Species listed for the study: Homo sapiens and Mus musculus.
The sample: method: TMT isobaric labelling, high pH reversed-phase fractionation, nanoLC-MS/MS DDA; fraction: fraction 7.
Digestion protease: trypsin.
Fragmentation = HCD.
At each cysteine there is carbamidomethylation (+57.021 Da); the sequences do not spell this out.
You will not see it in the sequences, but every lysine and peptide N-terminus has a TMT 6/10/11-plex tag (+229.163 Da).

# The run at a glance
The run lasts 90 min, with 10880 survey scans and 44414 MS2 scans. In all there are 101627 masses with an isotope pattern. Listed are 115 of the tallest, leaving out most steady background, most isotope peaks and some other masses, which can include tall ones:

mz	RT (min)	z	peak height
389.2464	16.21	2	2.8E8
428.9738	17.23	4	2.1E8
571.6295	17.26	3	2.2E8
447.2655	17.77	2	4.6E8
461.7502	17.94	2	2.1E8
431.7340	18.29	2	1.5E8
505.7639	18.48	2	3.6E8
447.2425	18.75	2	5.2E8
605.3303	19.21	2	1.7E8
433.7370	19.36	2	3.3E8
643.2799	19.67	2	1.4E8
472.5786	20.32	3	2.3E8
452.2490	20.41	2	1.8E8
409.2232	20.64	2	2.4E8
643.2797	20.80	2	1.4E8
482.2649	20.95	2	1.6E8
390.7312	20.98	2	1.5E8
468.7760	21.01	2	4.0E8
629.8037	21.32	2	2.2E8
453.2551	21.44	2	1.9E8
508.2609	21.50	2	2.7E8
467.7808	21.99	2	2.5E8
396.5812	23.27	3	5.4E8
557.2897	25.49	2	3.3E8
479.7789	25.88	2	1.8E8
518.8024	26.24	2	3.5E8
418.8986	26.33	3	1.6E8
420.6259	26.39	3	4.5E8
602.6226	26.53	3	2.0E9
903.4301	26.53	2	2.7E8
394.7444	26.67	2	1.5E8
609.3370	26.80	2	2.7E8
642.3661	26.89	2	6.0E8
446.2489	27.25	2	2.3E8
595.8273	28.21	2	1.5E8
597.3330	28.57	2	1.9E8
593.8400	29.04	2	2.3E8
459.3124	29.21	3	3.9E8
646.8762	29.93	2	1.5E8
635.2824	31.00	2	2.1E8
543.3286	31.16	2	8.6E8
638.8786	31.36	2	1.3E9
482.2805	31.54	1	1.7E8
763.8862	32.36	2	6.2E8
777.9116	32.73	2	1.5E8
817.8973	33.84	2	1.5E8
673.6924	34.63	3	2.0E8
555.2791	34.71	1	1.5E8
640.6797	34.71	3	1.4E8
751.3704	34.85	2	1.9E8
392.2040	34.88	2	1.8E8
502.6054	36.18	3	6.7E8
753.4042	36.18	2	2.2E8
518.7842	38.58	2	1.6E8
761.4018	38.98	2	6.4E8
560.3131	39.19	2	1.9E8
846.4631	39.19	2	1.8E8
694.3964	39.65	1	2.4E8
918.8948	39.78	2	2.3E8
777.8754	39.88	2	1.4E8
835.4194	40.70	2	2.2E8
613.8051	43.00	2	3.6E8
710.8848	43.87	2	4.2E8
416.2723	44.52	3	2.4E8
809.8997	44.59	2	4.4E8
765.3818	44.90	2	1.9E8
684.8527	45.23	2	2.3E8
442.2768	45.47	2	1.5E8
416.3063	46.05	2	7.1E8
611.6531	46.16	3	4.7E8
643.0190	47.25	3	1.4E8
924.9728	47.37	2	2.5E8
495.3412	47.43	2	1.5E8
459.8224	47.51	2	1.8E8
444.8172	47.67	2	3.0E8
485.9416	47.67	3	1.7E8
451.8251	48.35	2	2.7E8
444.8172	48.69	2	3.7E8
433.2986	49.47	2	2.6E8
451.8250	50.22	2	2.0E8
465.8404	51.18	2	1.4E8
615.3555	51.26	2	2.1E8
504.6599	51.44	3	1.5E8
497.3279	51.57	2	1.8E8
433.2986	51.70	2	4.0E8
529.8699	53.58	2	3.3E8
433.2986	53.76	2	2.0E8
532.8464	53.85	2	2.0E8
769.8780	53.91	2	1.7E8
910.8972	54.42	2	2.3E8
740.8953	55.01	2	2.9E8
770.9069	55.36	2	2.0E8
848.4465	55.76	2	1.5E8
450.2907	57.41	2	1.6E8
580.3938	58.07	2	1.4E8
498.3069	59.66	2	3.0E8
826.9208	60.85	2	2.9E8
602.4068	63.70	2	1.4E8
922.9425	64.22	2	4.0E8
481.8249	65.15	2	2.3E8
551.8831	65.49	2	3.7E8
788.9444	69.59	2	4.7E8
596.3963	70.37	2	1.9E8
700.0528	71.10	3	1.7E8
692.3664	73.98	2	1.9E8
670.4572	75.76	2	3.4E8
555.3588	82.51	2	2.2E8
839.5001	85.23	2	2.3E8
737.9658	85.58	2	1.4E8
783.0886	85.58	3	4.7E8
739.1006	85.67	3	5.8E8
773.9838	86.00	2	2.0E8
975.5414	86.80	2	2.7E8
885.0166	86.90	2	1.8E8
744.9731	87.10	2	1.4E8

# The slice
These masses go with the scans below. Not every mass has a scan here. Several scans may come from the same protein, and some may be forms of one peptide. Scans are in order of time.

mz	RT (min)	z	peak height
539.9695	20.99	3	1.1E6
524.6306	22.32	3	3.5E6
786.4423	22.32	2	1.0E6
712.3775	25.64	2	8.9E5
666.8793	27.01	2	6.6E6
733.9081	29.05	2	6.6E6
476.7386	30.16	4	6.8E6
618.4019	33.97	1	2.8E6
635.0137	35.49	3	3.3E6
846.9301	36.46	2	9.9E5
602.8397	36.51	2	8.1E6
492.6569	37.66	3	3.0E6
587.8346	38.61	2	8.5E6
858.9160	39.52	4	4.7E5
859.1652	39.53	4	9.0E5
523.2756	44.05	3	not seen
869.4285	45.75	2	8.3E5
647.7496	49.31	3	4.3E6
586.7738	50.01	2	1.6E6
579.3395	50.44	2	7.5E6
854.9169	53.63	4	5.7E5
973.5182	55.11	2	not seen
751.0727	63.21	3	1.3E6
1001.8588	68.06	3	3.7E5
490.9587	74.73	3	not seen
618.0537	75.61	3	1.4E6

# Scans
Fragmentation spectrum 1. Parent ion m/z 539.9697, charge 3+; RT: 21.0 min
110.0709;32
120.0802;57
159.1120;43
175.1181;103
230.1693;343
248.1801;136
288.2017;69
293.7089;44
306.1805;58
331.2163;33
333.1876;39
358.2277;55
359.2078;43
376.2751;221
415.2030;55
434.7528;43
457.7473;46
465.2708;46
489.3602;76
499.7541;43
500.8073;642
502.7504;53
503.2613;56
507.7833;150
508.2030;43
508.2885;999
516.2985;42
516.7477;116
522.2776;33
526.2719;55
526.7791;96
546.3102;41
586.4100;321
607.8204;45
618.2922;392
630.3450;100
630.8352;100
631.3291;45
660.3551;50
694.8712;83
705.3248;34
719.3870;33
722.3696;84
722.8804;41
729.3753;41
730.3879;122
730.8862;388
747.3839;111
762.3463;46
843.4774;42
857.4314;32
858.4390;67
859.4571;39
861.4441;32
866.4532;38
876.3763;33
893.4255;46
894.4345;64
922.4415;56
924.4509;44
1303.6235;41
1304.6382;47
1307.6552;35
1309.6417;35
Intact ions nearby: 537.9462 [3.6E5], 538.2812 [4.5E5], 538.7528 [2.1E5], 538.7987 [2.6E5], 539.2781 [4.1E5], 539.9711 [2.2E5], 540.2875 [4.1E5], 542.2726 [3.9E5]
Peptide call: EGSDSGNRPIK
Certainty: 99%
Next best: none
Protein: GATOR2 complex protein WDR59 (Wdr59, Q8C0M0)
Interpreted peaks: 376.2751 [y1 +K], 489.3602 [y2 +I], 586.4100 [y3 +P], 293.7089 [y3^2], 500.8073 [y7^2], 630.3450 [y10^2 +GSD], 359.2078 [b1 +E], 503.2613 [b3 +GS], 618.2922 [b4 +D], 705.3248 [b5 +S], 762.3463 [b6 +G], 876.3763 [b7 +N], 516.7477 [b8^2 +R], 331.2163 [a1], 415.2030 [int(SGNR)], 230.1693 [cleaved tag]

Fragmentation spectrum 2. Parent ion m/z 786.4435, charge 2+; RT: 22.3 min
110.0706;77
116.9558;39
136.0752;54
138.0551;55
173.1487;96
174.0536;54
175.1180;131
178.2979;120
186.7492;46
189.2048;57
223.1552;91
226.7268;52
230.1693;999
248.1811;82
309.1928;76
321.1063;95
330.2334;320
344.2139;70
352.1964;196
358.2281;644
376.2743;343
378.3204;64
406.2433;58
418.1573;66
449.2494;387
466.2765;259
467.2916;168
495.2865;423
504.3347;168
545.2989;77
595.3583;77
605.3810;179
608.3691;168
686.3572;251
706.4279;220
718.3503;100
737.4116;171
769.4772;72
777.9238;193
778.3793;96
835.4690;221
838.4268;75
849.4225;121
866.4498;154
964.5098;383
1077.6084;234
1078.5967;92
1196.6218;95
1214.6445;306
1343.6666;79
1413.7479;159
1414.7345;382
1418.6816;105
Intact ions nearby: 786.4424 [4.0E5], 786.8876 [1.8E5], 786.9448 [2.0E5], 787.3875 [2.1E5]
Peptide call: QHLEETTQK
Certainty: 99%
Next best: none
Protein: Nucleoprotein TPR (Tpr, F6ZDS4)
Interpreted peaks: 376.2743 [y1 +K], 504.3347 [y2 +Q], 605.3810 [y3 +T], 706.4279 [y4 +T], 835.4690 [y5 +E], 964.5098 [y6 +E], 1214.6445 [y8 +HL], 358.2281 [b1 +Q], 495.2865 [b2 +H], 608.3691 [b3 +L], 737.4116 [b4 +E], 866.4498 [b5 +E], 849.4225 [b5-NH3], 330.2334 [a1], 467.2916 [a2], 777.9238 [prec-NH3^2], 110.0706 [Imm-H], 230.1693 [cleaved tag]

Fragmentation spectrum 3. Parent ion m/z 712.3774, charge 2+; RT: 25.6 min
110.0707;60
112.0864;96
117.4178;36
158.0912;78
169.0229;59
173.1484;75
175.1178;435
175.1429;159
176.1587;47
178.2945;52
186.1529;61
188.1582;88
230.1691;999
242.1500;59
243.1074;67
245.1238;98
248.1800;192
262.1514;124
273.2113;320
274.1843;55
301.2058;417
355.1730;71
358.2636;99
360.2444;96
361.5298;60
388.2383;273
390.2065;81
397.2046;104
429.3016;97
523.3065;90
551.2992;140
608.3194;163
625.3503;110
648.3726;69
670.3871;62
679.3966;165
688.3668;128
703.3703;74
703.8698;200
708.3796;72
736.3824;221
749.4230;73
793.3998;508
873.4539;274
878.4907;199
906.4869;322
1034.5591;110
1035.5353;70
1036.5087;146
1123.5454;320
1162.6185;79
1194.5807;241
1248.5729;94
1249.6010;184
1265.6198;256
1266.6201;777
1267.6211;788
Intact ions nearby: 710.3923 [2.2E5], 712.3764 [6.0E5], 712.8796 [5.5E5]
Peptide call: ASYGQGLQQSR
Certainty: 99%
Next best: none
Protein: Laminin subunit alpha-1 (Lama1, P19137)
Interpreted peaks: 175.1178 [y1 +R], 262.1514 [y2 +S], 390.2065 [y3 +Q], 688.3668 [y6 +GLQ], 873.4539 [y8 +GQ], 1036.5087 [y9 +Y], 1123.5454 [y10 +S], 301.2058 [b1 +A], 388.2383 [b2 +S], 551.2992 [b3 +Y], 608.3194 [b4 +G], 736.3824 [b5 +Q], 793.3998 [b6 +G], 906.4869 [b7 +L], 1034.5591 [b8 +Q], 1162.6185 [b9 +Q], 158.0912 [y1-NH3], 245.1238 [y2-NH3], 273.2113 [a1], 360.2444 [a2], 523.3065 [a3], 878.4907 [a7], 703.3703 [prec-H2O^2], 703.8698 [prec-NH3^2], 242.1500 [int(LQ)], 243.1074 [int(GQG)], 112.0864 [Imm-R-NH3], 230.1691 [cleaved tag]

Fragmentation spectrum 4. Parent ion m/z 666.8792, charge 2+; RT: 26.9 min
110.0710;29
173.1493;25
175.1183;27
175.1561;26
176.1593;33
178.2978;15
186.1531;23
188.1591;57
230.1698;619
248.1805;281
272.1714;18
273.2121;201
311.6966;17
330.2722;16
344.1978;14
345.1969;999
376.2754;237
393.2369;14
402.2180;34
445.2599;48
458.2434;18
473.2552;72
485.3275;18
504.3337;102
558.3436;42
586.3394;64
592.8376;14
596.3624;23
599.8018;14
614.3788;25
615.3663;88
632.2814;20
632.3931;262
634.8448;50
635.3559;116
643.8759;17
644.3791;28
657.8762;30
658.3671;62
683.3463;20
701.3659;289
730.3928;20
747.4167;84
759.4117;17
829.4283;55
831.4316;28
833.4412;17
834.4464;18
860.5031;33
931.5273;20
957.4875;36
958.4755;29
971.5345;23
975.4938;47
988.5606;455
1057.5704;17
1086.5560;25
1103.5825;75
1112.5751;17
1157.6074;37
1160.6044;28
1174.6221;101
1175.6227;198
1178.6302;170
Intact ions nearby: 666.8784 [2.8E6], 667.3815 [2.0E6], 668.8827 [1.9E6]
Peptide call: N(deam)GALDQQK
Certainty: 99%
Next best: none
Protein: Nucleoprotein TPR (Tpr, F6ZDS4)
Interpreted peaks: 376.2754 [y1 +K], 504.3337 [y2 +Q], 632.3931 [y3 +Q], 747.4167 [y4 +D], 860.5031 [y5 +L], 988.5606 [y7 +GA], 345.1969 [b1 +N(deam)], 402.2180 [b2 +G], 473.2552 [b3 +A], 586.3394 [b4 +L], 701.3659 [b5 +D], 829.4283 [b6 +Q], 957.4875 [b7 +Q], 614.3788 [y3-H2O], 615.3663 [y3-NH3], 730.3928 [y4-NH3], 971.5345 [y7-NH3], 445.2599 [a3], 558.3436 [a4], 657.8762 [prec-H2O^2], 658.3671 [prec-NH3^2], 230.1698 [cleaved tag]

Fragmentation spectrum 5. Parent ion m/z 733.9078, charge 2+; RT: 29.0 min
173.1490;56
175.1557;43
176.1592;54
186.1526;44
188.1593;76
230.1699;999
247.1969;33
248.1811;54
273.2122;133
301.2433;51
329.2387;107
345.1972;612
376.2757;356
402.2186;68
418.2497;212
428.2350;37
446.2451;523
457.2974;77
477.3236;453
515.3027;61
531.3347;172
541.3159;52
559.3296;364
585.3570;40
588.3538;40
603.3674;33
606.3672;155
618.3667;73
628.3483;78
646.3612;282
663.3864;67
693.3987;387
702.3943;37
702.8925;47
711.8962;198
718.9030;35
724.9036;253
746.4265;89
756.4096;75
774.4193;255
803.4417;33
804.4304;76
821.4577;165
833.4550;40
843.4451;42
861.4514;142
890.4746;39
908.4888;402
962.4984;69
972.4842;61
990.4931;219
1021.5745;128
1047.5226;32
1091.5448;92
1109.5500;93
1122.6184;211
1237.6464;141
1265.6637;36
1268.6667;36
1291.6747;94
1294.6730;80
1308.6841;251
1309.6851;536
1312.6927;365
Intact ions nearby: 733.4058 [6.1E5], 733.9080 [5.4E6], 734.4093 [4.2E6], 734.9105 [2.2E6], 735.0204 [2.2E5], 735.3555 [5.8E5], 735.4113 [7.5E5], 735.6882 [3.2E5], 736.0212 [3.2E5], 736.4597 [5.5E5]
Peptide call: DTLSQSETK
Certainty: 99%
Next best: none
Protein: Nucleoprotein TPR (Tpr, F6ZDS4)
Interpreted peaks: 376.2757 [y1 +K], 477.3236 [y2 +T], 606.3672 [y3 +E], 693.3987 [y4 +S], 821.4577 [y5 +Q], 908.4888 [y6 +S], 1021.5745 [y7 +L], 1122.6184 [y8 +T], 345.1972 [b1 +D], 446.2451 [b2 +T], 559.3296 [b3 +L], 646.3612 [b4 +S], 774.4193 [b5 +Q], 861.4514 [b6 +S], 990.4931 [b7 +E], 1091.5448 [b8 +T], 588.3538 [y3-H2O], 803.4417 [y5-H2O], 804.4304 [y5-NH3], 890.4746 [y6-H2O], 428.2350 [b2-H2O], 541.3159 [b3-H2O], 628.3483 [b4-H2O], 756.4096 [b5-H2O], 843.4451 [b6-H2O], 972.4842 [b7-H2O], 418.2497 [a2], 531.3347 [a3], 618.3667 [a4], 746.4265 [a5], 833.4550 [a6], 962.4984 [a7], 724.9036 [prec-H2O^2], 230.1699 [cleaved tag]

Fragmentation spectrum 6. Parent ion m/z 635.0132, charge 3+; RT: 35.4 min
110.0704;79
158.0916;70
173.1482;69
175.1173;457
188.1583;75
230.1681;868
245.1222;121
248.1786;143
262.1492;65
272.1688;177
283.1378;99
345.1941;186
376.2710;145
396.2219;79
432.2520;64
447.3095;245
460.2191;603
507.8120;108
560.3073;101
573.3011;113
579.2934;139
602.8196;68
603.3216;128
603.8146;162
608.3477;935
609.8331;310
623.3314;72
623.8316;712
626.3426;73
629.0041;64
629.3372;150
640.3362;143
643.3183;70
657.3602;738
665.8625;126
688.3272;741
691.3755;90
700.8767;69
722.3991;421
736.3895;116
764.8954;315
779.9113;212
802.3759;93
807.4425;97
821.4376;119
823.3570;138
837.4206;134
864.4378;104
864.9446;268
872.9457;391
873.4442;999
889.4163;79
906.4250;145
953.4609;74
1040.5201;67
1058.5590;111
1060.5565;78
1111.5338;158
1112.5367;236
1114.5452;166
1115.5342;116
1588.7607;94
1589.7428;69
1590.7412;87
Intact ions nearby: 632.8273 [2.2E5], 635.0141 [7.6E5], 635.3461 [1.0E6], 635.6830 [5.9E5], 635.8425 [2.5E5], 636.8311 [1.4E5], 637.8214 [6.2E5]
Peptide call: DDIDNSKPGAGLSR
Certainty: 99%
Next best: none
Protein: Golgi-specific brefeldin A-resistance guanine nucleotide exchange factor 1 (Gbf1, Q6DFZ1)
Interpreted peaks: 175.1173 [y1 +R], 262.1492 [y2 +S], 432.2520 [y4 +GL], 560.3073 [y6 +GA], 657.3602 [y7 +P], 507.8120 [y8^2 +K], 608.3477 [y10^2 +NS], 665.8625 [y11^2 +D], 722.3991 [y12^2 +I], 779.9113 [y13^2 +D], 345.1941 [b1 +D], 460.2191 [b2 +D], 573.3011 [b3 +I], 688.3272 [b4 +D], 802.3759 [b5 +N], 623.8316 [b7^2 +SK], 736.3895 [b10^2 +PGA], 764.8954 [b11^2 +G], 821.4376 [b12^2 +L], 864.9446 [b13^2 +S], 158.0916 [y1-NH3], 245.1222 [y2-NH3], 640.3362 [y7-NH3], 629.0041 [prec-H2O^3], 629.3372 [prec-NH3^3], 283.1378 [int(PGAG)], 396.2219 [int(PGAGL)], 230.1681 [cleaved tag]

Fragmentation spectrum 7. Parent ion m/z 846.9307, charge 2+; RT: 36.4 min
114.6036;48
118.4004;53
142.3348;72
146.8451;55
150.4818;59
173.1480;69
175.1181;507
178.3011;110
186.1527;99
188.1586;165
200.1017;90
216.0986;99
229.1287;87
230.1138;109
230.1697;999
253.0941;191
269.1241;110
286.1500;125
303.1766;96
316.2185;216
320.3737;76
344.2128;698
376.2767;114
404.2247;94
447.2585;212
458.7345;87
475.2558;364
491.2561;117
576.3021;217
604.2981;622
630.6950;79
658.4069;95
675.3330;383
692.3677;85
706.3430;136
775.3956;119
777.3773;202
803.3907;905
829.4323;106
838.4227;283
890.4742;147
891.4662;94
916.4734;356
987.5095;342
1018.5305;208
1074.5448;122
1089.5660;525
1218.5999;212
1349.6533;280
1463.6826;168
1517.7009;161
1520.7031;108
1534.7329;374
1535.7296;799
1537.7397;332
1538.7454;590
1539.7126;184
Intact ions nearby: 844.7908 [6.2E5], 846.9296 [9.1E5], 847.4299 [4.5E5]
Peptide call: NMEAQLASQSTQR
Certainty: 99%
Next best: none
Protein: Nucleoprotein TPR (Tpr, F6ZDS4)
Interpreted peaks: 175.1181 [y1 +R], 303.1766 [y2 +Q], 404.2247 [y3 +T], 491.2561 [y4 +S], 706.3430 [y6 +SQ], 777.3773 [y7 +A], 890.4742 [y8 +L], 1018.5305 [y9 +Q], 1089.5660 [y10 +A], 1218.5999 [y11 +E], 1349.6533 [y12 +M], 344.2128 [b1 +N], 475.2558 [b2 +M], 604.2981 [b3 +E], 675.3330 [b4 +A], 803.3907 [b5 +Q], 916.4734 [b6 +L], 987.5095 [b7 +A], 1074.5448 [b8 +S], 286.1500 [y2-NH3], 316.2185 [a1], 447.2585 [a2], 576.3021 [a3], 775.3956 [a5], 838.4227 [prec-NH3^2], 200.1017 [int(AQ)], 216.0986 [int(SQ)], 230.1138 [int(TQ)], 230.1697 [cleaved tag]

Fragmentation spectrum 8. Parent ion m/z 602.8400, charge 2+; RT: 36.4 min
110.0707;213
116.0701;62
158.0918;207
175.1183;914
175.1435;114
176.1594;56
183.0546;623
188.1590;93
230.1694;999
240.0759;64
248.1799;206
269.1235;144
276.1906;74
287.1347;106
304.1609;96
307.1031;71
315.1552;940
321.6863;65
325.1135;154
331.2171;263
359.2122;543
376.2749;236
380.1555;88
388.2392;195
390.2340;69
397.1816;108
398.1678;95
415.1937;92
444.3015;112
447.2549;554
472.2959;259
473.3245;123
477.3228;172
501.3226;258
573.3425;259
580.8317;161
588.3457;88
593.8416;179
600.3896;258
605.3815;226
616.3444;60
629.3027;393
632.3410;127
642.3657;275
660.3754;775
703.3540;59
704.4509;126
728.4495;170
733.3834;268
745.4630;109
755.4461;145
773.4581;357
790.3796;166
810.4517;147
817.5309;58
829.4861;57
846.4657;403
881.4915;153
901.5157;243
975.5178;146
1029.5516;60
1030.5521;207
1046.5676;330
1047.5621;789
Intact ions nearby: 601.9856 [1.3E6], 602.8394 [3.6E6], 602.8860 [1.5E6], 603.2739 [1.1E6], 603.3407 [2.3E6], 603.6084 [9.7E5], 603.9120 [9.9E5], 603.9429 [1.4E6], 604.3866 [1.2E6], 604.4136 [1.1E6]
Peptide call: EITSLQER
Certainty: 99%
Next best: none
Protein: Nucleoprotein TPR (Tpr, F6ZDS4)
Interpreted peaks: 175.1183 [y1 +R], 304.1609 [y2 +E], 632.3410 [y5 +SLQ], 733.3834 [y6 +T], 846.4657 [y7 +I], 359.2122 [b1 +E], 472.2959 [b2 +I], 573.3425 [b3 +T], 660.3754 [b4 +S], 773.4581 [b5 +L], 901.5157 [b6 +Q], 1030.5521 [b7 +E], 158.0918 [y1-NH3], 287.1347 [y2-NH3], 415.1937 [y3-NH3], 642.3657 [b4-H2O], 755.4461 [b5-H2O], 331.2171 [a1], 444.3015 [a2], 745.4630 [a5], 230.1694 [cleaved tag]

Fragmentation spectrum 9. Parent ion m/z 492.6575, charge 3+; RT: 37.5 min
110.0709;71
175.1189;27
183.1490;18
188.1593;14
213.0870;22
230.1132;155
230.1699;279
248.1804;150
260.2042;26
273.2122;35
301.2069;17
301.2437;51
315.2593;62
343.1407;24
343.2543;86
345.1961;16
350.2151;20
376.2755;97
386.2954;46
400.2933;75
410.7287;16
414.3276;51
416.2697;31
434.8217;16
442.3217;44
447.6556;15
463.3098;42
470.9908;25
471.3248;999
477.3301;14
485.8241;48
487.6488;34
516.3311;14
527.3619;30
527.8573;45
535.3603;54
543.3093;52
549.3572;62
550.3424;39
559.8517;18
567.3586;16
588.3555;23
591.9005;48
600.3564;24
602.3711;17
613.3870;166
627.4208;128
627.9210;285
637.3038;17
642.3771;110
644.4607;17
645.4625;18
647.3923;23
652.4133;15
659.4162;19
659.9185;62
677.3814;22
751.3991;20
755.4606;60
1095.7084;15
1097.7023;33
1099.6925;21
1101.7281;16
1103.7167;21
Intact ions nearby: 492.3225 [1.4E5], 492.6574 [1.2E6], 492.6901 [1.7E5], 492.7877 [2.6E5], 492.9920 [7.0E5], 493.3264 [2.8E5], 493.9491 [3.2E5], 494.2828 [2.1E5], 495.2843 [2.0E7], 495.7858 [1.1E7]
Peptide call: IVKPGM(ox)K
Certainty: 90%
Next best: none
Protein: Nucleoprotein TPR (Tpr, F6ZDS4)
Interpreted peaks: 376.2755 [y1 +K], 677.3814 [y4 +PGM(ox)], 567.3586 [y6^2 +VK], 343.2543 [b1 +I], 442.3217 [b2 +V], 400.2933 [b3^2 +K], 477.3301 [b5^2 +PG], 516.3311 [y3-CH4SO], 613.3870 [y4-CH4SO], 535.3603 [y6-CH4SO^2], 315.2593 [a1], 414.3276 [a2], 471.3248 [prec-CH4SO^3], 230.1699 [cleaved tag]

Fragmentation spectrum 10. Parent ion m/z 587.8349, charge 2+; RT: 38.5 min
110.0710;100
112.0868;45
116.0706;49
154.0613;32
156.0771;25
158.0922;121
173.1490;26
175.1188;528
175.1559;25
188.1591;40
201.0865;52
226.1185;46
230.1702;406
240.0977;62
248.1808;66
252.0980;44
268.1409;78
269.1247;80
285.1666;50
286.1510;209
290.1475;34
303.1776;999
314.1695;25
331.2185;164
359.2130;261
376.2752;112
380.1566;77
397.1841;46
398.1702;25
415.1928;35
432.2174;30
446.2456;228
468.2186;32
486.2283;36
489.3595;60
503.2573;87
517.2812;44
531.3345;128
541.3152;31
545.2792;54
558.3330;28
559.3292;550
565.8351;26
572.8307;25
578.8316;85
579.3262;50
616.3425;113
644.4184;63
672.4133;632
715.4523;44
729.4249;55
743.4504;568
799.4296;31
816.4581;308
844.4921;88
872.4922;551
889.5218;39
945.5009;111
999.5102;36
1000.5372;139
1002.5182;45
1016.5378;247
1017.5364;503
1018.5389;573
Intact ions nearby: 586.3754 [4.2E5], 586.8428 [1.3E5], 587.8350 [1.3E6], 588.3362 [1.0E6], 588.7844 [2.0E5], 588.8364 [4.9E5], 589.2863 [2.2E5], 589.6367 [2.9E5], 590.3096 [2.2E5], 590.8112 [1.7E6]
Peptide call: ESLLAEQR
Certainty: 99%
Next best: none
Protein: Nucleoprotein TPR (Tpr, F6ZDS4)
Interpreted peaks: 175.1188 [y1 +R], 303.1776 [y2 +Q], 432.2174 [y3 +E], 503.2573 [y4 +A], 616.3425 [y5 +L], 729.4249 [y6 +L], 816.4581 [y7 +S], 359.2130 [b1 +E], 446.2456 [b2 +S], 559.3292 [b3 +L], 672.4133 [b4 +L], 743.4504 [b5 +A], 872.4922 [b6 +E], 158.0922 [y1-NH3], 285.1666 [y2-H2O], 286.1510 [y2-NH3], 415.1928 [y3-NH3], 486.2283 [y4-NH3], 799.4296 [y7-NH3], 541.3152 [b3-H2O], 331.2185 [a1], 531.3345 [a3], 644.4184 [a4], 715.4523 [a5], 844.4921 [a6], 578.8316 [prec-H2O^2], 579.3262 [prec-NH3^2], 201.0865 [int(AE)], 314.1695 [int(LAE)], 112.0868 [Imm-R-NH3], 230.1702 [cleaved tag]

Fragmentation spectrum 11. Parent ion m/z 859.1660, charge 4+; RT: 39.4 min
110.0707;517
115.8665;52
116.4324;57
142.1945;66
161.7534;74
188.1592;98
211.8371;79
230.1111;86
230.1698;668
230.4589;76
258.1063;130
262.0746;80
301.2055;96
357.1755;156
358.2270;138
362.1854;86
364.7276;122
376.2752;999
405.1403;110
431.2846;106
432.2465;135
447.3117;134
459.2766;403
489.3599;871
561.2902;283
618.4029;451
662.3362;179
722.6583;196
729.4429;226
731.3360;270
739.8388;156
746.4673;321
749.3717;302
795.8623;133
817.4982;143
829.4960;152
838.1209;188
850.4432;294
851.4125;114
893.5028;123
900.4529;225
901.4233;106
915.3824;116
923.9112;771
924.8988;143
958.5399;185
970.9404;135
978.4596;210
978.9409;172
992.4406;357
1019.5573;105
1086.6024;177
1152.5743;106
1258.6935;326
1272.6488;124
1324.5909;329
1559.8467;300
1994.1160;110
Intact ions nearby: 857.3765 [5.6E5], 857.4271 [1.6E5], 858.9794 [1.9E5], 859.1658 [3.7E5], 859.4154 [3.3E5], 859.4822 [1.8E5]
Peptide call: AMETSTQSSGDHQEQHISVQEM(ox)QELK isolated at M+1
Certainty: 99%
Next best: none
Protein: Nucleoprotein TPR (Tpr, F6ZDS4)
Interpreted peaks: 376.2752 [y1 +K], 489.3599 [y2 +L], 618.4029 [y3 +E], 746.4673 [y4 +Q], 893.5028 [y5 +M(ox)], 301.2055 [b1 +A], 432.2465 [b2 +M], 561.2902 [b3 +E], 662.3362 [b4 +T], 749.3717 [b5 +S], 978.4596 [b7 +TQ], 1324.5909 [b11], 731.3360 [b12^2 +H], 923.9112 [b15^2 +QEQ], 992.4406 [b16^2 +H], 729.4429 [y4-NH3], 364.7276 [y4-H2O^2], 829.4960 [y5-CH4SO], 958.5399 [y6-CH4SO], 1086.6024 [y7-CH4SO], 915.3824 [b15-NH3^2], 258.1063 [int(QE)], 357.1755 [int(VQE)], 110.0707 [Imm-H], 230.1698 [cleaved tag]

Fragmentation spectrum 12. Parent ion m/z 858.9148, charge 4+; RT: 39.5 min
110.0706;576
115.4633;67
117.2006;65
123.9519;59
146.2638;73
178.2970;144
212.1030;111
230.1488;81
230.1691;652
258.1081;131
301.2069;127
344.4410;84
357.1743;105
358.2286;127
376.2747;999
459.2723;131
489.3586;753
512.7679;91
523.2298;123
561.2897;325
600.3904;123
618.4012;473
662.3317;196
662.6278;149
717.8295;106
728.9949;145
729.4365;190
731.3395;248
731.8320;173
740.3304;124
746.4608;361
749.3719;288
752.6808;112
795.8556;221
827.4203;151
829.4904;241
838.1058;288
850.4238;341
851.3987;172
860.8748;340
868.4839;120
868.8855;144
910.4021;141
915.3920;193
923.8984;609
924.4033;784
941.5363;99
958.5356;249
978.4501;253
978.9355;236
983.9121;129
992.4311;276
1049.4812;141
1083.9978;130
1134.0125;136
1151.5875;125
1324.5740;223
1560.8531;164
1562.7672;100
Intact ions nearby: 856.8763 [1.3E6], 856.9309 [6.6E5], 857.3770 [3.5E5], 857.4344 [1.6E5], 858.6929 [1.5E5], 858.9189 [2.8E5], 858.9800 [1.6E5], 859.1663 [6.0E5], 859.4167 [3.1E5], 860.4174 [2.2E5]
Peptide call: AMETSTQSSGDHQEQHISVQEM(ox)QELK
Certainty: 99%
Next best: none
Protein: Nucleoprotein TPR (Tpr, F6ZDS4)
Interpreted peaks: 376.2747 [y1 +K], 489.3586 [y2 +L], 618.4012 [y3 +E], 746.4608 [y4 +Q], 301.2069 [b1 +A], 561.2897 [b3 +ME], 662.3317 [b4 +T], 749.3719 [b5 +S], 850.4238 [b6 +T], 1324.5740 [b11], 731.3395 [b12^2 +H], 923.8984 [b15^2 +QEQ], 992.4311 [b16^2 +H], 600.3904 [y3-H2O], 729.4365 [y4-NH3], 958.5356 [y6-CH4SO], 915.3920 [b15-NH3^2], 983.9121 [b16-NH3^2], 1083.9978 [b18-NH3^2], 258.1081 [int(QE)], 357.1743 [int(VQE)], 110.0706 [Imm-H], 230.1691 [cleaved tag], 924.4033 [b15^2 13C]

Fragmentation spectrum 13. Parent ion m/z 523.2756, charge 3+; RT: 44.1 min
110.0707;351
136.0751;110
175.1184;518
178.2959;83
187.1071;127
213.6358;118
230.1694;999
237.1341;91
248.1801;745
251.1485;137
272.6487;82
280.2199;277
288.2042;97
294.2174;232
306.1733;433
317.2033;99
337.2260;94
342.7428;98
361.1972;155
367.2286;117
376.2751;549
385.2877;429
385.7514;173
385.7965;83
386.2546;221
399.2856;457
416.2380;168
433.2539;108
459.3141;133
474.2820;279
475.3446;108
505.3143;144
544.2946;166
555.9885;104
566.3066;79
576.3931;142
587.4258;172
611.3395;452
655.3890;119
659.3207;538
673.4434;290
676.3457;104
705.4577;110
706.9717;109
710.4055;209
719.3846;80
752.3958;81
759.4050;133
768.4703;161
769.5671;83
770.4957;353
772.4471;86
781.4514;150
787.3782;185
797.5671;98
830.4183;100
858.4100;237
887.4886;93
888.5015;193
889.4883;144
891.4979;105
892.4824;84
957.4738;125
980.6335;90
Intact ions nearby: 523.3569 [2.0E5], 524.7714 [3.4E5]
Peptide call: GEQDQAVHLWR
Certainty: 99%
Next best: none
Protein: Protein NipSnap homolog 1 (Nipsnap1, O55125) (or a close relative)
Interpreted peaks: 175.1184 [y1 +R], 361.1972 [y2 +W], 474.2820 [y3 +L], 611.3395 [y4 +H], 306.1733 [y4^2], 710.4055 [y5 +V], 781.4514 [y6 +A], 416.2380 [b2 +GE], 544.2946 [b3 +Q], 659.3207 [b4 +D], 787.3782 [b5 +Q], 858.4100 [b6 +A], 957.4738 [b7 +V], 892.4824 [y7-NH3], 830.4183 [a6], 110.0707 [Imm-H], 230.1694 [cleaved tag]

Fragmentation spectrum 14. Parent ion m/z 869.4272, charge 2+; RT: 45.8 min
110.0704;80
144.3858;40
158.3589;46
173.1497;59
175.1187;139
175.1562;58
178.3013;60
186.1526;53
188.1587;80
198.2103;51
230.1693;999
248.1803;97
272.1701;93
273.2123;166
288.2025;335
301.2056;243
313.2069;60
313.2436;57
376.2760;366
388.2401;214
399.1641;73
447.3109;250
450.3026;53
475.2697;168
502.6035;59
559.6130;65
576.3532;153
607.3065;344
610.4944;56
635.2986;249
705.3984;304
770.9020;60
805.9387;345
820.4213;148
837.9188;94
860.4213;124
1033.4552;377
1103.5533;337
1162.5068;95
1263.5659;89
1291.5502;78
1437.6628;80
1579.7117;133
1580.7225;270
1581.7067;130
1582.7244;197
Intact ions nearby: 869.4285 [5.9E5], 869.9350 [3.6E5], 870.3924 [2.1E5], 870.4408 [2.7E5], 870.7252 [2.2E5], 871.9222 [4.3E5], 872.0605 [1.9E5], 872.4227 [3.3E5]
Peptide call: ASSCPWDEEAK
Certainty: 99%
Next best: none
Protein: Laminin subunit alpha-1 (Lama1, P19137)
Interpreted peaks: 376.2760 [y1 +K], 447.3109 [y2 +A], 576.3532 [y3 +E], 705.3984 [y4 +E], 820.4213 [y5 +D], 1103.5533 [y7 +PW], 1263.5659 [y8 +C], 1437.6628 [y10 +SS], 301.2056 [b1 +A], 388.2401 [b2 +S], 475.2697 [b3 +S], 635.2986 [b4 +C], 1033.4552 [b7 +PWD], 1162.5068 [b8 +E], 1291.5502 [b9 +E], 273.2123 [a1], 607.3065 [a4], 860.4213 [prec-H2O^2], 399.1641 [int(PWD)], 230.1693 [cleaved tag]

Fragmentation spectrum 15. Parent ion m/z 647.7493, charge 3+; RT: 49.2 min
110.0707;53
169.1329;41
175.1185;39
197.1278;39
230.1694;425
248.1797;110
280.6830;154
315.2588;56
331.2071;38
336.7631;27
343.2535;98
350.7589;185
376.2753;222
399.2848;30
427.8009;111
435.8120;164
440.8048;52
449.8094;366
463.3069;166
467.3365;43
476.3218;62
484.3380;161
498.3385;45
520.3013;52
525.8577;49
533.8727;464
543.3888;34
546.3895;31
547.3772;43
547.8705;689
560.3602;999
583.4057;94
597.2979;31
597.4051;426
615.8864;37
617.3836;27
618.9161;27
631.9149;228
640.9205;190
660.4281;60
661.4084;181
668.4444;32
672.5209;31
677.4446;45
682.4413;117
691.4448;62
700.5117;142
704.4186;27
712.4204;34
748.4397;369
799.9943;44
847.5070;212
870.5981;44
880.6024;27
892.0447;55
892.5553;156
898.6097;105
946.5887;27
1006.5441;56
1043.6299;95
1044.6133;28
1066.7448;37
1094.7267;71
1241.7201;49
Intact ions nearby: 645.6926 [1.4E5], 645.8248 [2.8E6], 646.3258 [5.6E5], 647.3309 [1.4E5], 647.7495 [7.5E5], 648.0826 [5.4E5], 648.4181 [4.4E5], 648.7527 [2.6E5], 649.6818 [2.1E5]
Peptide call: IKPTPVVSTPSK
Certainty: 99%
Next best: none
Protein: Nucleoprotein TPR (Tpr, F6ZDS4)
Interpreted peaks: 376.2753 [y1 +K], 463.3069 [y2 +S], 560.3602 [y3 +P], 280.6830 [y3^2], 661.4084 [y4 +T], 331.2071 [y4^2], 748.4397 [y5 +S], 847.5070 [y6 +V], 1043.6299 [y8 +PV], 1241.7201 [y10 +PT], 799.9943 [y11^2 +K], 343.2535 [b1 +I], 700.5117 [b2 +K], 350.7589 [b2^2], 399.2848 [b3^2 +P], 898.6097 [b4 +T], 449.8094 [b4^2], 498.3385 [b5^2 +P], 1094.7267 [b6 +V], 547.8705 [b6^2], 597.4051 [b7^2 +V], 640.9205 [b8^2 +S], 691.4448 [b9^2 +T], 880.6024 [b4-H2O], 440.8048 [b4-H2O^2], 631.9149 [b8-H2O^2], 682.4413 [b9-H2O^2], 315.2588 [a1], 672.5209 [a2], 1066.7448 [a6], 169.1329 [int(PV-CO)], 197.1278 [int(PV)], 230.1694 [cleaved tag]

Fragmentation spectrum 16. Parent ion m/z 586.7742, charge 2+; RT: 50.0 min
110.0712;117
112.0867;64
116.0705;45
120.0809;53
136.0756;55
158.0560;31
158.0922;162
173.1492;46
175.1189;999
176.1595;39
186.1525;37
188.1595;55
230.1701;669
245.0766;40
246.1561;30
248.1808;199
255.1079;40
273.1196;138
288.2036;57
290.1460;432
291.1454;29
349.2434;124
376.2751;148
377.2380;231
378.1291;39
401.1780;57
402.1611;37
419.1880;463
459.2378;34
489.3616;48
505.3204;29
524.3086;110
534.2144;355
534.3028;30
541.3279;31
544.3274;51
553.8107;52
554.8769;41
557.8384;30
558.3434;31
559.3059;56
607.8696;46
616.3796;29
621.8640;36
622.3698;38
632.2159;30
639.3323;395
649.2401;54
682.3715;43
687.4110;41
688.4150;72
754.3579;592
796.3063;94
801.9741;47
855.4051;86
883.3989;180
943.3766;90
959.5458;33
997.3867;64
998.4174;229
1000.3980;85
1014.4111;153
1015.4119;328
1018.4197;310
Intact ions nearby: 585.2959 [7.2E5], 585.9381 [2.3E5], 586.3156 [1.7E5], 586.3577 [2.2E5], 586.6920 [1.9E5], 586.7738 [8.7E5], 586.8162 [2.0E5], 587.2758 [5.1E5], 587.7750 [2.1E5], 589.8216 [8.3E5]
Peptide call: FFDDEDR
Certainty: 99%
Next best: none
Protein: Nucleoprotein TPR (Tpr, F6ZDS4)
Interpreted peaks: 175.1189 [y1 +R], 290.1460 [y2 +D], 419.1880 [y3 +E], 534.2144 [y4 +D], 649.2401 [y5 +D], 796.3063 [y6 +F], 377.2380 [b1 +F], 524.3086 [b2 +F], 639.3323 [b3 +D], 754.3579 [b4 +D], 883.3989 [b5 +E], 998.4174 [b6 +D], 158.0922 [y1-NH3], 273.1196 [y2-NH3], 401.1780 [y3-H2O], 402.1611 [y3-NH3], 632.2159 [y5-NH3], 349.2434 [a1], 855.4051 [a5], 245.0766 [int(DE)], 378.1291 [int(FDD)], 112.0867 [Imm-R-NH3], 120.0809 [Imm-F], 230.1701 [cleaved tag]

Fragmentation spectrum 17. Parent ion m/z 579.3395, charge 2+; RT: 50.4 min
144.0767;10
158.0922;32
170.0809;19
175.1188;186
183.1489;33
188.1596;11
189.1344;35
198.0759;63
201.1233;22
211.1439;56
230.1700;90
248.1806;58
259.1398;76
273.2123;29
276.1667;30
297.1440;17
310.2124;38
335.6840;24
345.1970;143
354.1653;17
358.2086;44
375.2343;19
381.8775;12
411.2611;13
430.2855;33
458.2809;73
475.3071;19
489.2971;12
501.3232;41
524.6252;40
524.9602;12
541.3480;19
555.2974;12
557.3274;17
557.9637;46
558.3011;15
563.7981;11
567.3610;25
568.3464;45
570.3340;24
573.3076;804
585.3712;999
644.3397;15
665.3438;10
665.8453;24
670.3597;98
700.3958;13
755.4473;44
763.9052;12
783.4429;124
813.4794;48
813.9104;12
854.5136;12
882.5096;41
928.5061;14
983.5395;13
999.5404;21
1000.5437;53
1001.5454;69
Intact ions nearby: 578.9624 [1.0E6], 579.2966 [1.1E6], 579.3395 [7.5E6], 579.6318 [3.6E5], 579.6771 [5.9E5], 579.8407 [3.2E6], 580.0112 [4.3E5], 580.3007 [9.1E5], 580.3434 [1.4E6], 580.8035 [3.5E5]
Peptide call: DLDPIVTR
Certainty: 99%
Next best: none
Protein: Laminin subunit alpha-1 (Lama1, P19137)
Interpreted peaks: 175.1188 [y1 +R], 276.1667 [y2 +T], 375.2343 [y3 +V], 585.3712 [y5 +PI], 700.3958 [y6 +D], 813.4794 [y7 +L], 345.1970 [b1 +D], 458.2809 [b2 +L], 573.3076 [b3 +D], 670.3597 [b4 +P], 783.4429 [b5 +I], 882.5096 [b6 +V], 158.0922 [y1-NH3], 259.1398 [y2-NH3], 358.2086 [y3-NH3], 567.3610 [y5-H2O], 568.3464 [y5-NH3], 555.2974 [b3-H2O], 430.2855 [a2], 755.4473 [a5], 854.5136 [a6], 570.3340 [prec-H2O^2], 183.1489 [int(PI-CO)], 201.1233 [int(VT)], 211.1439 [int(PI)], 310.2124 [int(PIV)], 411.2611 [int(PIVT)], 230.1700 [cleaved tag]

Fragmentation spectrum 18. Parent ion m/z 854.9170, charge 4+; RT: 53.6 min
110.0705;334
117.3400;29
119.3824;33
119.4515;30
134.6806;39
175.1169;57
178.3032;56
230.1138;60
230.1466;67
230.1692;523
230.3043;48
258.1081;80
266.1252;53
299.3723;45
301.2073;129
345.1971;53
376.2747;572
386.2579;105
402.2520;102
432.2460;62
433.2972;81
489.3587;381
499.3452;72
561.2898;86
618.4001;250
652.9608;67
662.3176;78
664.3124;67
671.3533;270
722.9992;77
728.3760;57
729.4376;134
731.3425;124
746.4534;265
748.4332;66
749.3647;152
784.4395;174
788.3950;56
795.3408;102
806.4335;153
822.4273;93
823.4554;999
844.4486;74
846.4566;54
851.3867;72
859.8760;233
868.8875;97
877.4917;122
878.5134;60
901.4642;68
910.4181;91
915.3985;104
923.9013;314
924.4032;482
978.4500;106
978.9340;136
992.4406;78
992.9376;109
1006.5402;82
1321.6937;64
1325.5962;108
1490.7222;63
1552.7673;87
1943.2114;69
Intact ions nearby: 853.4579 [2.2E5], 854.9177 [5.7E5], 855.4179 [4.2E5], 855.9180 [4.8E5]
Against scan 12, the neutral mass is about 15.99 Da lighter. The peaks in common include that scan's b3, b5, b15^2, b16^2, y1, y2, y3 and y4.
Peptide call: AMETSTQSSGDHQEQHISVQEMQELK
Certainty: 99%
Next best: none
Protein: Nucleoprotein TPR (Tpr, F6ZDS4)
Interpreted peaks: 376.2747 [y1 +K], 489.3587 [y2 +L], 618.4001 [y3 +E], 746.4534 [y4 +Q], 877.4917 [y5 +M], 1006.5402 [y6 +E], 301.2073 [b1 +A], 432.2460 [b2 +M], 561.2898 [b3 +E], 749.3647 [b5 +TS], 859.8760 [b14^2], 923.9013 [b15^2 +Q], 992.4406 [b16^2 +H], 729.4376 [y4-NH3], 915.3985 [b15-NH3^2], 110.0705 [Imm-H], 230.1692 [cleaved tag], 924.4032 [b15^2 13C], 992.9376 [b16^2 13C]

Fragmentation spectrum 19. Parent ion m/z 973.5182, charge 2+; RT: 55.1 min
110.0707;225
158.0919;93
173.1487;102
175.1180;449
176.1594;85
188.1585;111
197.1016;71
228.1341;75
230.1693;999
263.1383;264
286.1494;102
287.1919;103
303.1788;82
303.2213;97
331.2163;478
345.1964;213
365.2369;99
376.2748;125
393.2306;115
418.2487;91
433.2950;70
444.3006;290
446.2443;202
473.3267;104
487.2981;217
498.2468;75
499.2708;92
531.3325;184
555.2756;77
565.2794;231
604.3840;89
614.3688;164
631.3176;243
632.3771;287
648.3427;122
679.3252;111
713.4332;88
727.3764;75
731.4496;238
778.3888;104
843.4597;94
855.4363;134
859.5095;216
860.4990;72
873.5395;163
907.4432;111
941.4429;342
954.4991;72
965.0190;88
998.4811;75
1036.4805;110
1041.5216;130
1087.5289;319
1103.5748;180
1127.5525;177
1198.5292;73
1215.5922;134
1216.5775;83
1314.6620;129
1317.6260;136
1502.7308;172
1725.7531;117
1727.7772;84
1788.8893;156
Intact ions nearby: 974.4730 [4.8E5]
Peptide call: TLSTVQN(deam)EVQEALQR
Certainty: 95%
Next best: none
Protein: Nucleoprotein TPR (Tpr, F6ZDS4)
Interpreted peaks: 175.1180 [y1 +R], 303.1788 [y2 +Q], 487.2981 [y4 +AL], 843.4597 [y7 +VQE], 1087.5289 [y9 +N(deam)E], 1215.5922 [y10 +Q], 1314.6620 [y11 +V], 1502.7308 [y13 +ST], 331.2163 [b1 +T], 444.3006 [b2 +L], 531.3325 [b3 +S], 632.3771 [b4 +T], 731.4496 [b5 +V], 859.5095 [b6 +Q], 1103.5748 [b8 +N(deam)E], 158.0919 [y1-NH3], 286.1494 [y2-NH3], 727.3764 [y6-NH3], 954.4991 [y8-H2O], 614.3688 [b4-H2O], 713.4332 [b5-H2O], 303.2213 [a1], 604.3840 [a4], 965.0190 [prec-NH3^2], 228.1341 [int(VQ)], 230.1693 [cleaved tag]

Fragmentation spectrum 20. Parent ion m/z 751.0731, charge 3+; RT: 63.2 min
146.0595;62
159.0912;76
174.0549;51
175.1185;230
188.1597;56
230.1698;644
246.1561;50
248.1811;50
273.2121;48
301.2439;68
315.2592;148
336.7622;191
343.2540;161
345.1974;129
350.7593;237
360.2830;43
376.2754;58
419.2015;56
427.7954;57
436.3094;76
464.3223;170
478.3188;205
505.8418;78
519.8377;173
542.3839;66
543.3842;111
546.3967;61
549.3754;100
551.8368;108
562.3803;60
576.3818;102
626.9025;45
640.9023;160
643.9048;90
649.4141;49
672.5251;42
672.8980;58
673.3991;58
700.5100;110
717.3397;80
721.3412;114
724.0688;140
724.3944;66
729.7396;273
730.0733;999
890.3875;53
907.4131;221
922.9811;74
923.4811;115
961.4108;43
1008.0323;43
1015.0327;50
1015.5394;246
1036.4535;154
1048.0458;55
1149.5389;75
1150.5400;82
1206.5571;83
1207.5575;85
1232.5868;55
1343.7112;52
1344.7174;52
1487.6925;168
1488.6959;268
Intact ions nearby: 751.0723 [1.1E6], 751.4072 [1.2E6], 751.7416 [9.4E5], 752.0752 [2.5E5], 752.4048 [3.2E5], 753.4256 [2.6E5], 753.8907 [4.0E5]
Peptide call: LKPGTM(ox)IEWGNNW(kyn)AR
Certainty: 65%
Next best: LKPGTM(ox)IEW(kyn)GNNWAR 25%
The doubt is over which residue is modified.
Protein: Protein NipSnap homolog 1 (Nipsnap1, O55125)
Interpreted peaks (first sequence): 175.1185 [y1 +R], 246.1561 [y2 +A], 721.3412 [y6], 907.4131 [y7 +W], 1036.4535 [y8 +E], 1149.5389 [y9 +I], 343.2540 [b1 +L], 700.5100 [b2 +K], 350.7593 [b2^2], 427.7954 [b4^2 +PG], 478.3188 [b5^2 +T], 551.8368 [b6^2 +M(ox)], 672.8980 [b8^2 +IE], 419.2015 [y3-NH3], 890.3875 [y7-NH3], 1487.6925 [y13-CH4SO], 315.2592 [a1], 729.7396 [prec-CH4SO^3], 159.0912 [Imm-W], 230.1698 [cleaved tag], 673.3991 [b8^2 13C], 1150.5400 [y9 13C], 1488.6959 [y13-CH4SO 13C]

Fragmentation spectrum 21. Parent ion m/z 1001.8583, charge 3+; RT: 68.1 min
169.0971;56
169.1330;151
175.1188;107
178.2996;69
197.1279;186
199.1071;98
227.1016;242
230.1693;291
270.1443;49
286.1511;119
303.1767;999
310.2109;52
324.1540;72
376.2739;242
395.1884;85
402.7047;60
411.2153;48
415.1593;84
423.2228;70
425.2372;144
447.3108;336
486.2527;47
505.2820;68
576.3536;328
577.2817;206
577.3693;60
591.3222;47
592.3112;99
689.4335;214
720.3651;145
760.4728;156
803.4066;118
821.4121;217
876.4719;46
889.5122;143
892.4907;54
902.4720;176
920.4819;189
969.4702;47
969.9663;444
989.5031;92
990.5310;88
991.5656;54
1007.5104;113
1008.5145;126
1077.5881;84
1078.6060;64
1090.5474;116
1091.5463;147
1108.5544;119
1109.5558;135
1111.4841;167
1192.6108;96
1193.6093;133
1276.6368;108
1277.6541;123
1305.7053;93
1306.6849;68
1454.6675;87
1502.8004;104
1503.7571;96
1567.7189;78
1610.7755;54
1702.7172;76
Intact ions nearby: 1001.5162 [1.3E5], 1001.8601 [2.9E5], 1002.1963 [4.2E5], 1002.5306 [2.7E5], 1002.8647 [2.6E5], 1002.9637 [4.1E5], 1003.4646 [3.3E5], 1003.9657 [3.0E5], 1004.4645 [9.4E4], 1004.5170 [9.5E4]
Peptide call: SSTSQTVSTPAPEPVIDSTEAIEAK
Certainty: 99%
Next best: none
Protein: Nucleoprotein TPR (Tpr, F6ZDS4)
Interpreted peaks: 376.2739 [y1 +K], 447.3108 [y2 +A], 576.3536 [y3 +E], 689.4335 [y4 +I], 760.4728 [y5 +A], 889.5122 [y6 +E], 1077.5881 [y8 +ST], 1192.6108 [y9 +D], 1305.7053 [y10 +I], 505.2820 [b3 +SST], 592.3112 [b4 +S], 720.3651 [b5 +Q], 821.4121 [b6 +T], 920.4819 [b7 +V], 1007.5104 [b8 +S], 1108.5544 [b9 +T], 1276.6368 [b11 +PA], 990.5310 [y17-NH3^2], 803.4066 [b6-H2O], 902.4720 [b7-H2O], 989.5031 [b8-H2O], 1090.5474 [b9-H2O], 1091.5463 [b9-NH3], 892.4907 [a7], 270.1443 [int(TPA)], 310.2109 [int(PVI)], 324.1540 [int(PEP)], 395.1884 [int(PAPE)], 423.2228 [int(PEPV)], 425.2372 [int(PVID)], 230.1693 [cleaved tag], 1008.5145 [b8 13C], 1109.5558 [b9 13C], 1193.6093 [y9 13C]

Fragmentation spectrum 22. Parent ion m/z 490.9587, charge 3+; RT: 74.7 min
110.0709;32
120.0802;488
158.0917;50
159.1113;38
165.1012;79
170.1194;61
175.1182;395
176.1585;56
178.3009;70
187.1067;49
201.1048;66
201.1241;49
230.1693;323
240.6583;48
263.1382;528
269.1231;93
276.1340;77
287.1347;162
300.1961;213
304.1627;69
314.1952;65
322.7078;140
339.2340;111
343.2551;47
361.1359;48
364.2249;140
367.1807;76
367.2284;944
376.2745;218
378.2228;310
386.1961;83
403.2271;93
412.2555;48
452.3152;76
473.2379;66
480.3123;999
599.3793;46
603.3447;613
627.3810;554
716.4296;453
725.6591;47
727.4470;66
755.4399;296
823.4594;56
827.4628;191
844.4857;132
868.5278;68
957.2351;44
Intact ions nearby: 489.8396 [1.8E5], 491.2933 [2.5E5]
Peptide call: HLFQLLSVER
Certainty: 99%
Next best: none
Protein: Golgi-specific brefeldin A-resistance guanine nucleotide exchange factor 1 (Gbf1, Q6DFZ1)
Interpreted peaks: 175.1182 [y1 +R], 304.1627 [y2 +E], 403.2271 [y3 +V], 603.3447 [y5 +LS], 716.4296 [y6 +L], 844.4857 [y7 +Q], 367.2284 [b1 +H], 480.3123 [b2 +L], 240.6583 [b2^2], 627.3810 [b3 +F], 314.1952 [b3^2], 755.4399 [b4 +Q], 378.2228 [b4^2], 868.5278 [b5 +L], 158.0917 [y1-NH3], 287.1347 [y2-NH3], 473.2379 [y4-NH3], 827.4628 [y7-NH3], 339.2340 [a1], 452.3152 [a2], 599.3793 [a3], 727.4470 [a4], 159.1113 [int(SV-CO)], 187.1067 [int(SV)], 201.1241 [int(LS)], 276.1340 [int(FQ)], 110.0709 [Imm-H], 120.0802 [Imm-F], 230.1693 [cleaved tag]

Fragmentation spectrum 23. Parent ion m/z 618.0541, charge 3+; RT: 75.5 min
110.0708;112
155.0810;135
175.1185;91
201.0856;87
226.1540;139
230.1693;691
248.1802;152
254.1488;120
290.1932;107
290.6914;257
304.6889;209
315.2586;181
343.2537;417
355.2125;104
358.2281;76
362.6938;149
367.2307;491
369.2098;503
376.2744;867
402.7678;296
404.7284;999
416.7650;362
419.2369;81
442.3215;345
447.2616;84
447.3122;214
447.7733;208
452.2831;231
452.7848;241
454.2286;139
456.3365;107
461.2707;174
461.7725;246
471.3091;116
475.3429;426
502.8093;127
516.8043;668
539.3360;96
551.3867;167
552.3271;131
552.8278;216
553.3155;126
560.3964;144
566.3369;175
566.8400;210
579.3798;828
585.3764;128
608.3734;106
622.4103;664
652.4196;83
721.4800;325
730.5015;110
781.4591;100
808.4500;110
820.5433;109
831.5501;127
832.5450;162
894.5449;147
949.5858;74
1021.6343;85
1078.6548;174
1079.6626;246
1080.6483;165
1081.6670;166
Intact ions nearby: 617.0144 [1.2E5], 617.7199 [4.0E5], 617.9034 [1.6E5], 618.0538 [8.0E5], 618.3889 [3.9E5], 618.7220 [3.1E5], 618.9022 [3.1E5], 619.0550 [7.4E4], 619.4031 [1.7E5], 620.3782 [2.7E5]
Peptide call: LVHPGVAEVVFVK
Certainty: 99%
Next best: none
Protein: Polymerase delta-interacting protein 3 (Poldip3, Q8BG81)
Interpreted peaks: 376.2744 [y1 +K], 475.3429 [y2 +V], 622.4103 [y3 +F], 721.4800 [y4 +V], 820.5433 [y5 +V], 949.5858 [y6 +E], 343.2537 [b1 +L], 442.3215 [b2 +V], 579.3798 [b3 +H], 290.1932 [b3^2], 367.2307 [b5^2 +PG], 416.7650 [b6^2 +V], 452.2831 [b7^2 +A], 516.8043 [b8^2 +E], 566.3369 [b9^2 +V], 358.2281 [b5-H2O^2], 315.2586 [a1], 551.3867 [a3], 155.0810 [int(PG)], 201.0856 [int(AE)], 254.1488 [int(PGV)], 454.2286 [int(PGVAE)], 110.0708 [Imm-H], 230.1693 [cleaved tag], 452.7848 [b7^2 13C], 566.8400 [b9^2 13C]

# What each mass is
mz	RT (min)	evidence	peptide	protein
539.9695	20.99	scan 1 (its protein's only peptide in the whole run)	EGSDSGNRPIK	Wdr59 (rests on one peptide)
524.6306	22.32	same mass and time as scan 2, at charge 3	QHLEETTQK	Tpr
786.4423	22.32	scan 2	QHLEETTQK	Tpr
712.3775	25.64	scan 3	ASYGQGLQQSR	Lama1
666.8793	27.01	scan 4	N(deam)GALDQQK	Tpr
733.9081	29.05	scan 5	DTLSQSETK	Tpr
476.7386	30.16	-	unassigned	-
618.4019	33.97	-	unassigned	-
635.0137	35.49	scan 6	DDIDNSKPGAGLSR	Gbf1
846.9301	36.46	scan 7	NMEAQLASQSTQR	Tpr
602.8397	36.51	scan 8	EITSLQER	Tpr
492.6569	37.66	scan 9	IVKPGM(ox)K	Tpr
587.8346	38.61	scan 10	ESLLAEQR	Tpr
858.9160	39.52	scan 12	AMETSTQSSGDHQEQHISVQEM(ox)QELK	Tpr
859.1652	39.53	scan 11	AMETSTQSSGDHQEQHISVQEM(ox)QELK isolated at M+1	Tpr
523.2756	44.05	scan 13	GEQDQAVHLWR	Nipsnap1 (or a close relative)
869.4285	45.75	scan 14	ASSCPWDEEAK	Lama1
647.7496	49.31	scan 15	IKPTPVVSTPSK	Tpr
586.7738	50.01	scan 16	FFDDEDR	Tpr
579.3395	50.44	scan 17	DLDPIVTR	Lama1
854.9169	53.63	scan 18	AMETSTQSSGDHQEQHISVQEMQELK	Tpr
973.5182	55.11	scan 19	TLSTVQN(deam)EVQEALQR	Tpr
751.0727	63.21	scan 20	LKPGTM(ox)IEWGNNW(kyn)AR (site uncertain)	Nipsnap1
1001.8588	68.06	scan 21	SSTSQTVSTPAPEPVIDSTEAIEAK	Tpr
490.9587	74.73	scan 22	HLFQLLSVER	Gbf1
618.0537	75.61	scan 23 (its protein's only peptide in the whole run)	LVHPGVAEVVFVK	Poldip3 (rests on one peptide)

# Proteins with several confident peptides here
- Scans 2, 4, 5, 7, 8, 9, 10, 11, 12, 15, 16, 18, 19 and 21: 12 peptides of Nucleoprotein TPR (Tpr, F6ZDS4). These scans cover residues 462-468, 719-743, 812-819, 877-884, 984-996, 1113-1127, 1185-1193, 1529-1563, 1655-1662, 1739-1750 and 2194-2200 of its 2431 residues.
- Scans 3, 14 and 17: 3 peptides of Laminin subunit alpha-1 (Lama1, P19137). These scans cover residues 255-262, 283-293 and 1331-1341 of its 3083 residues.
- Scans 6 and 22: 2 peptides of Golgi-specific brefeldin A-resistance guanine nucleotide exchange factor 1 (Gbf1, Q6DFZ1). These scans cover residues 460-469 and 1352-1365 of its 1861 residues.
- Scans 13 and 20: 2 peptides of Protein NipSnap homolog 1 (Nipsnap1, O55125). These scans cover residues 117-127 and 192-206 of its 284 residues. 1 of the peptides could also come from a close relative.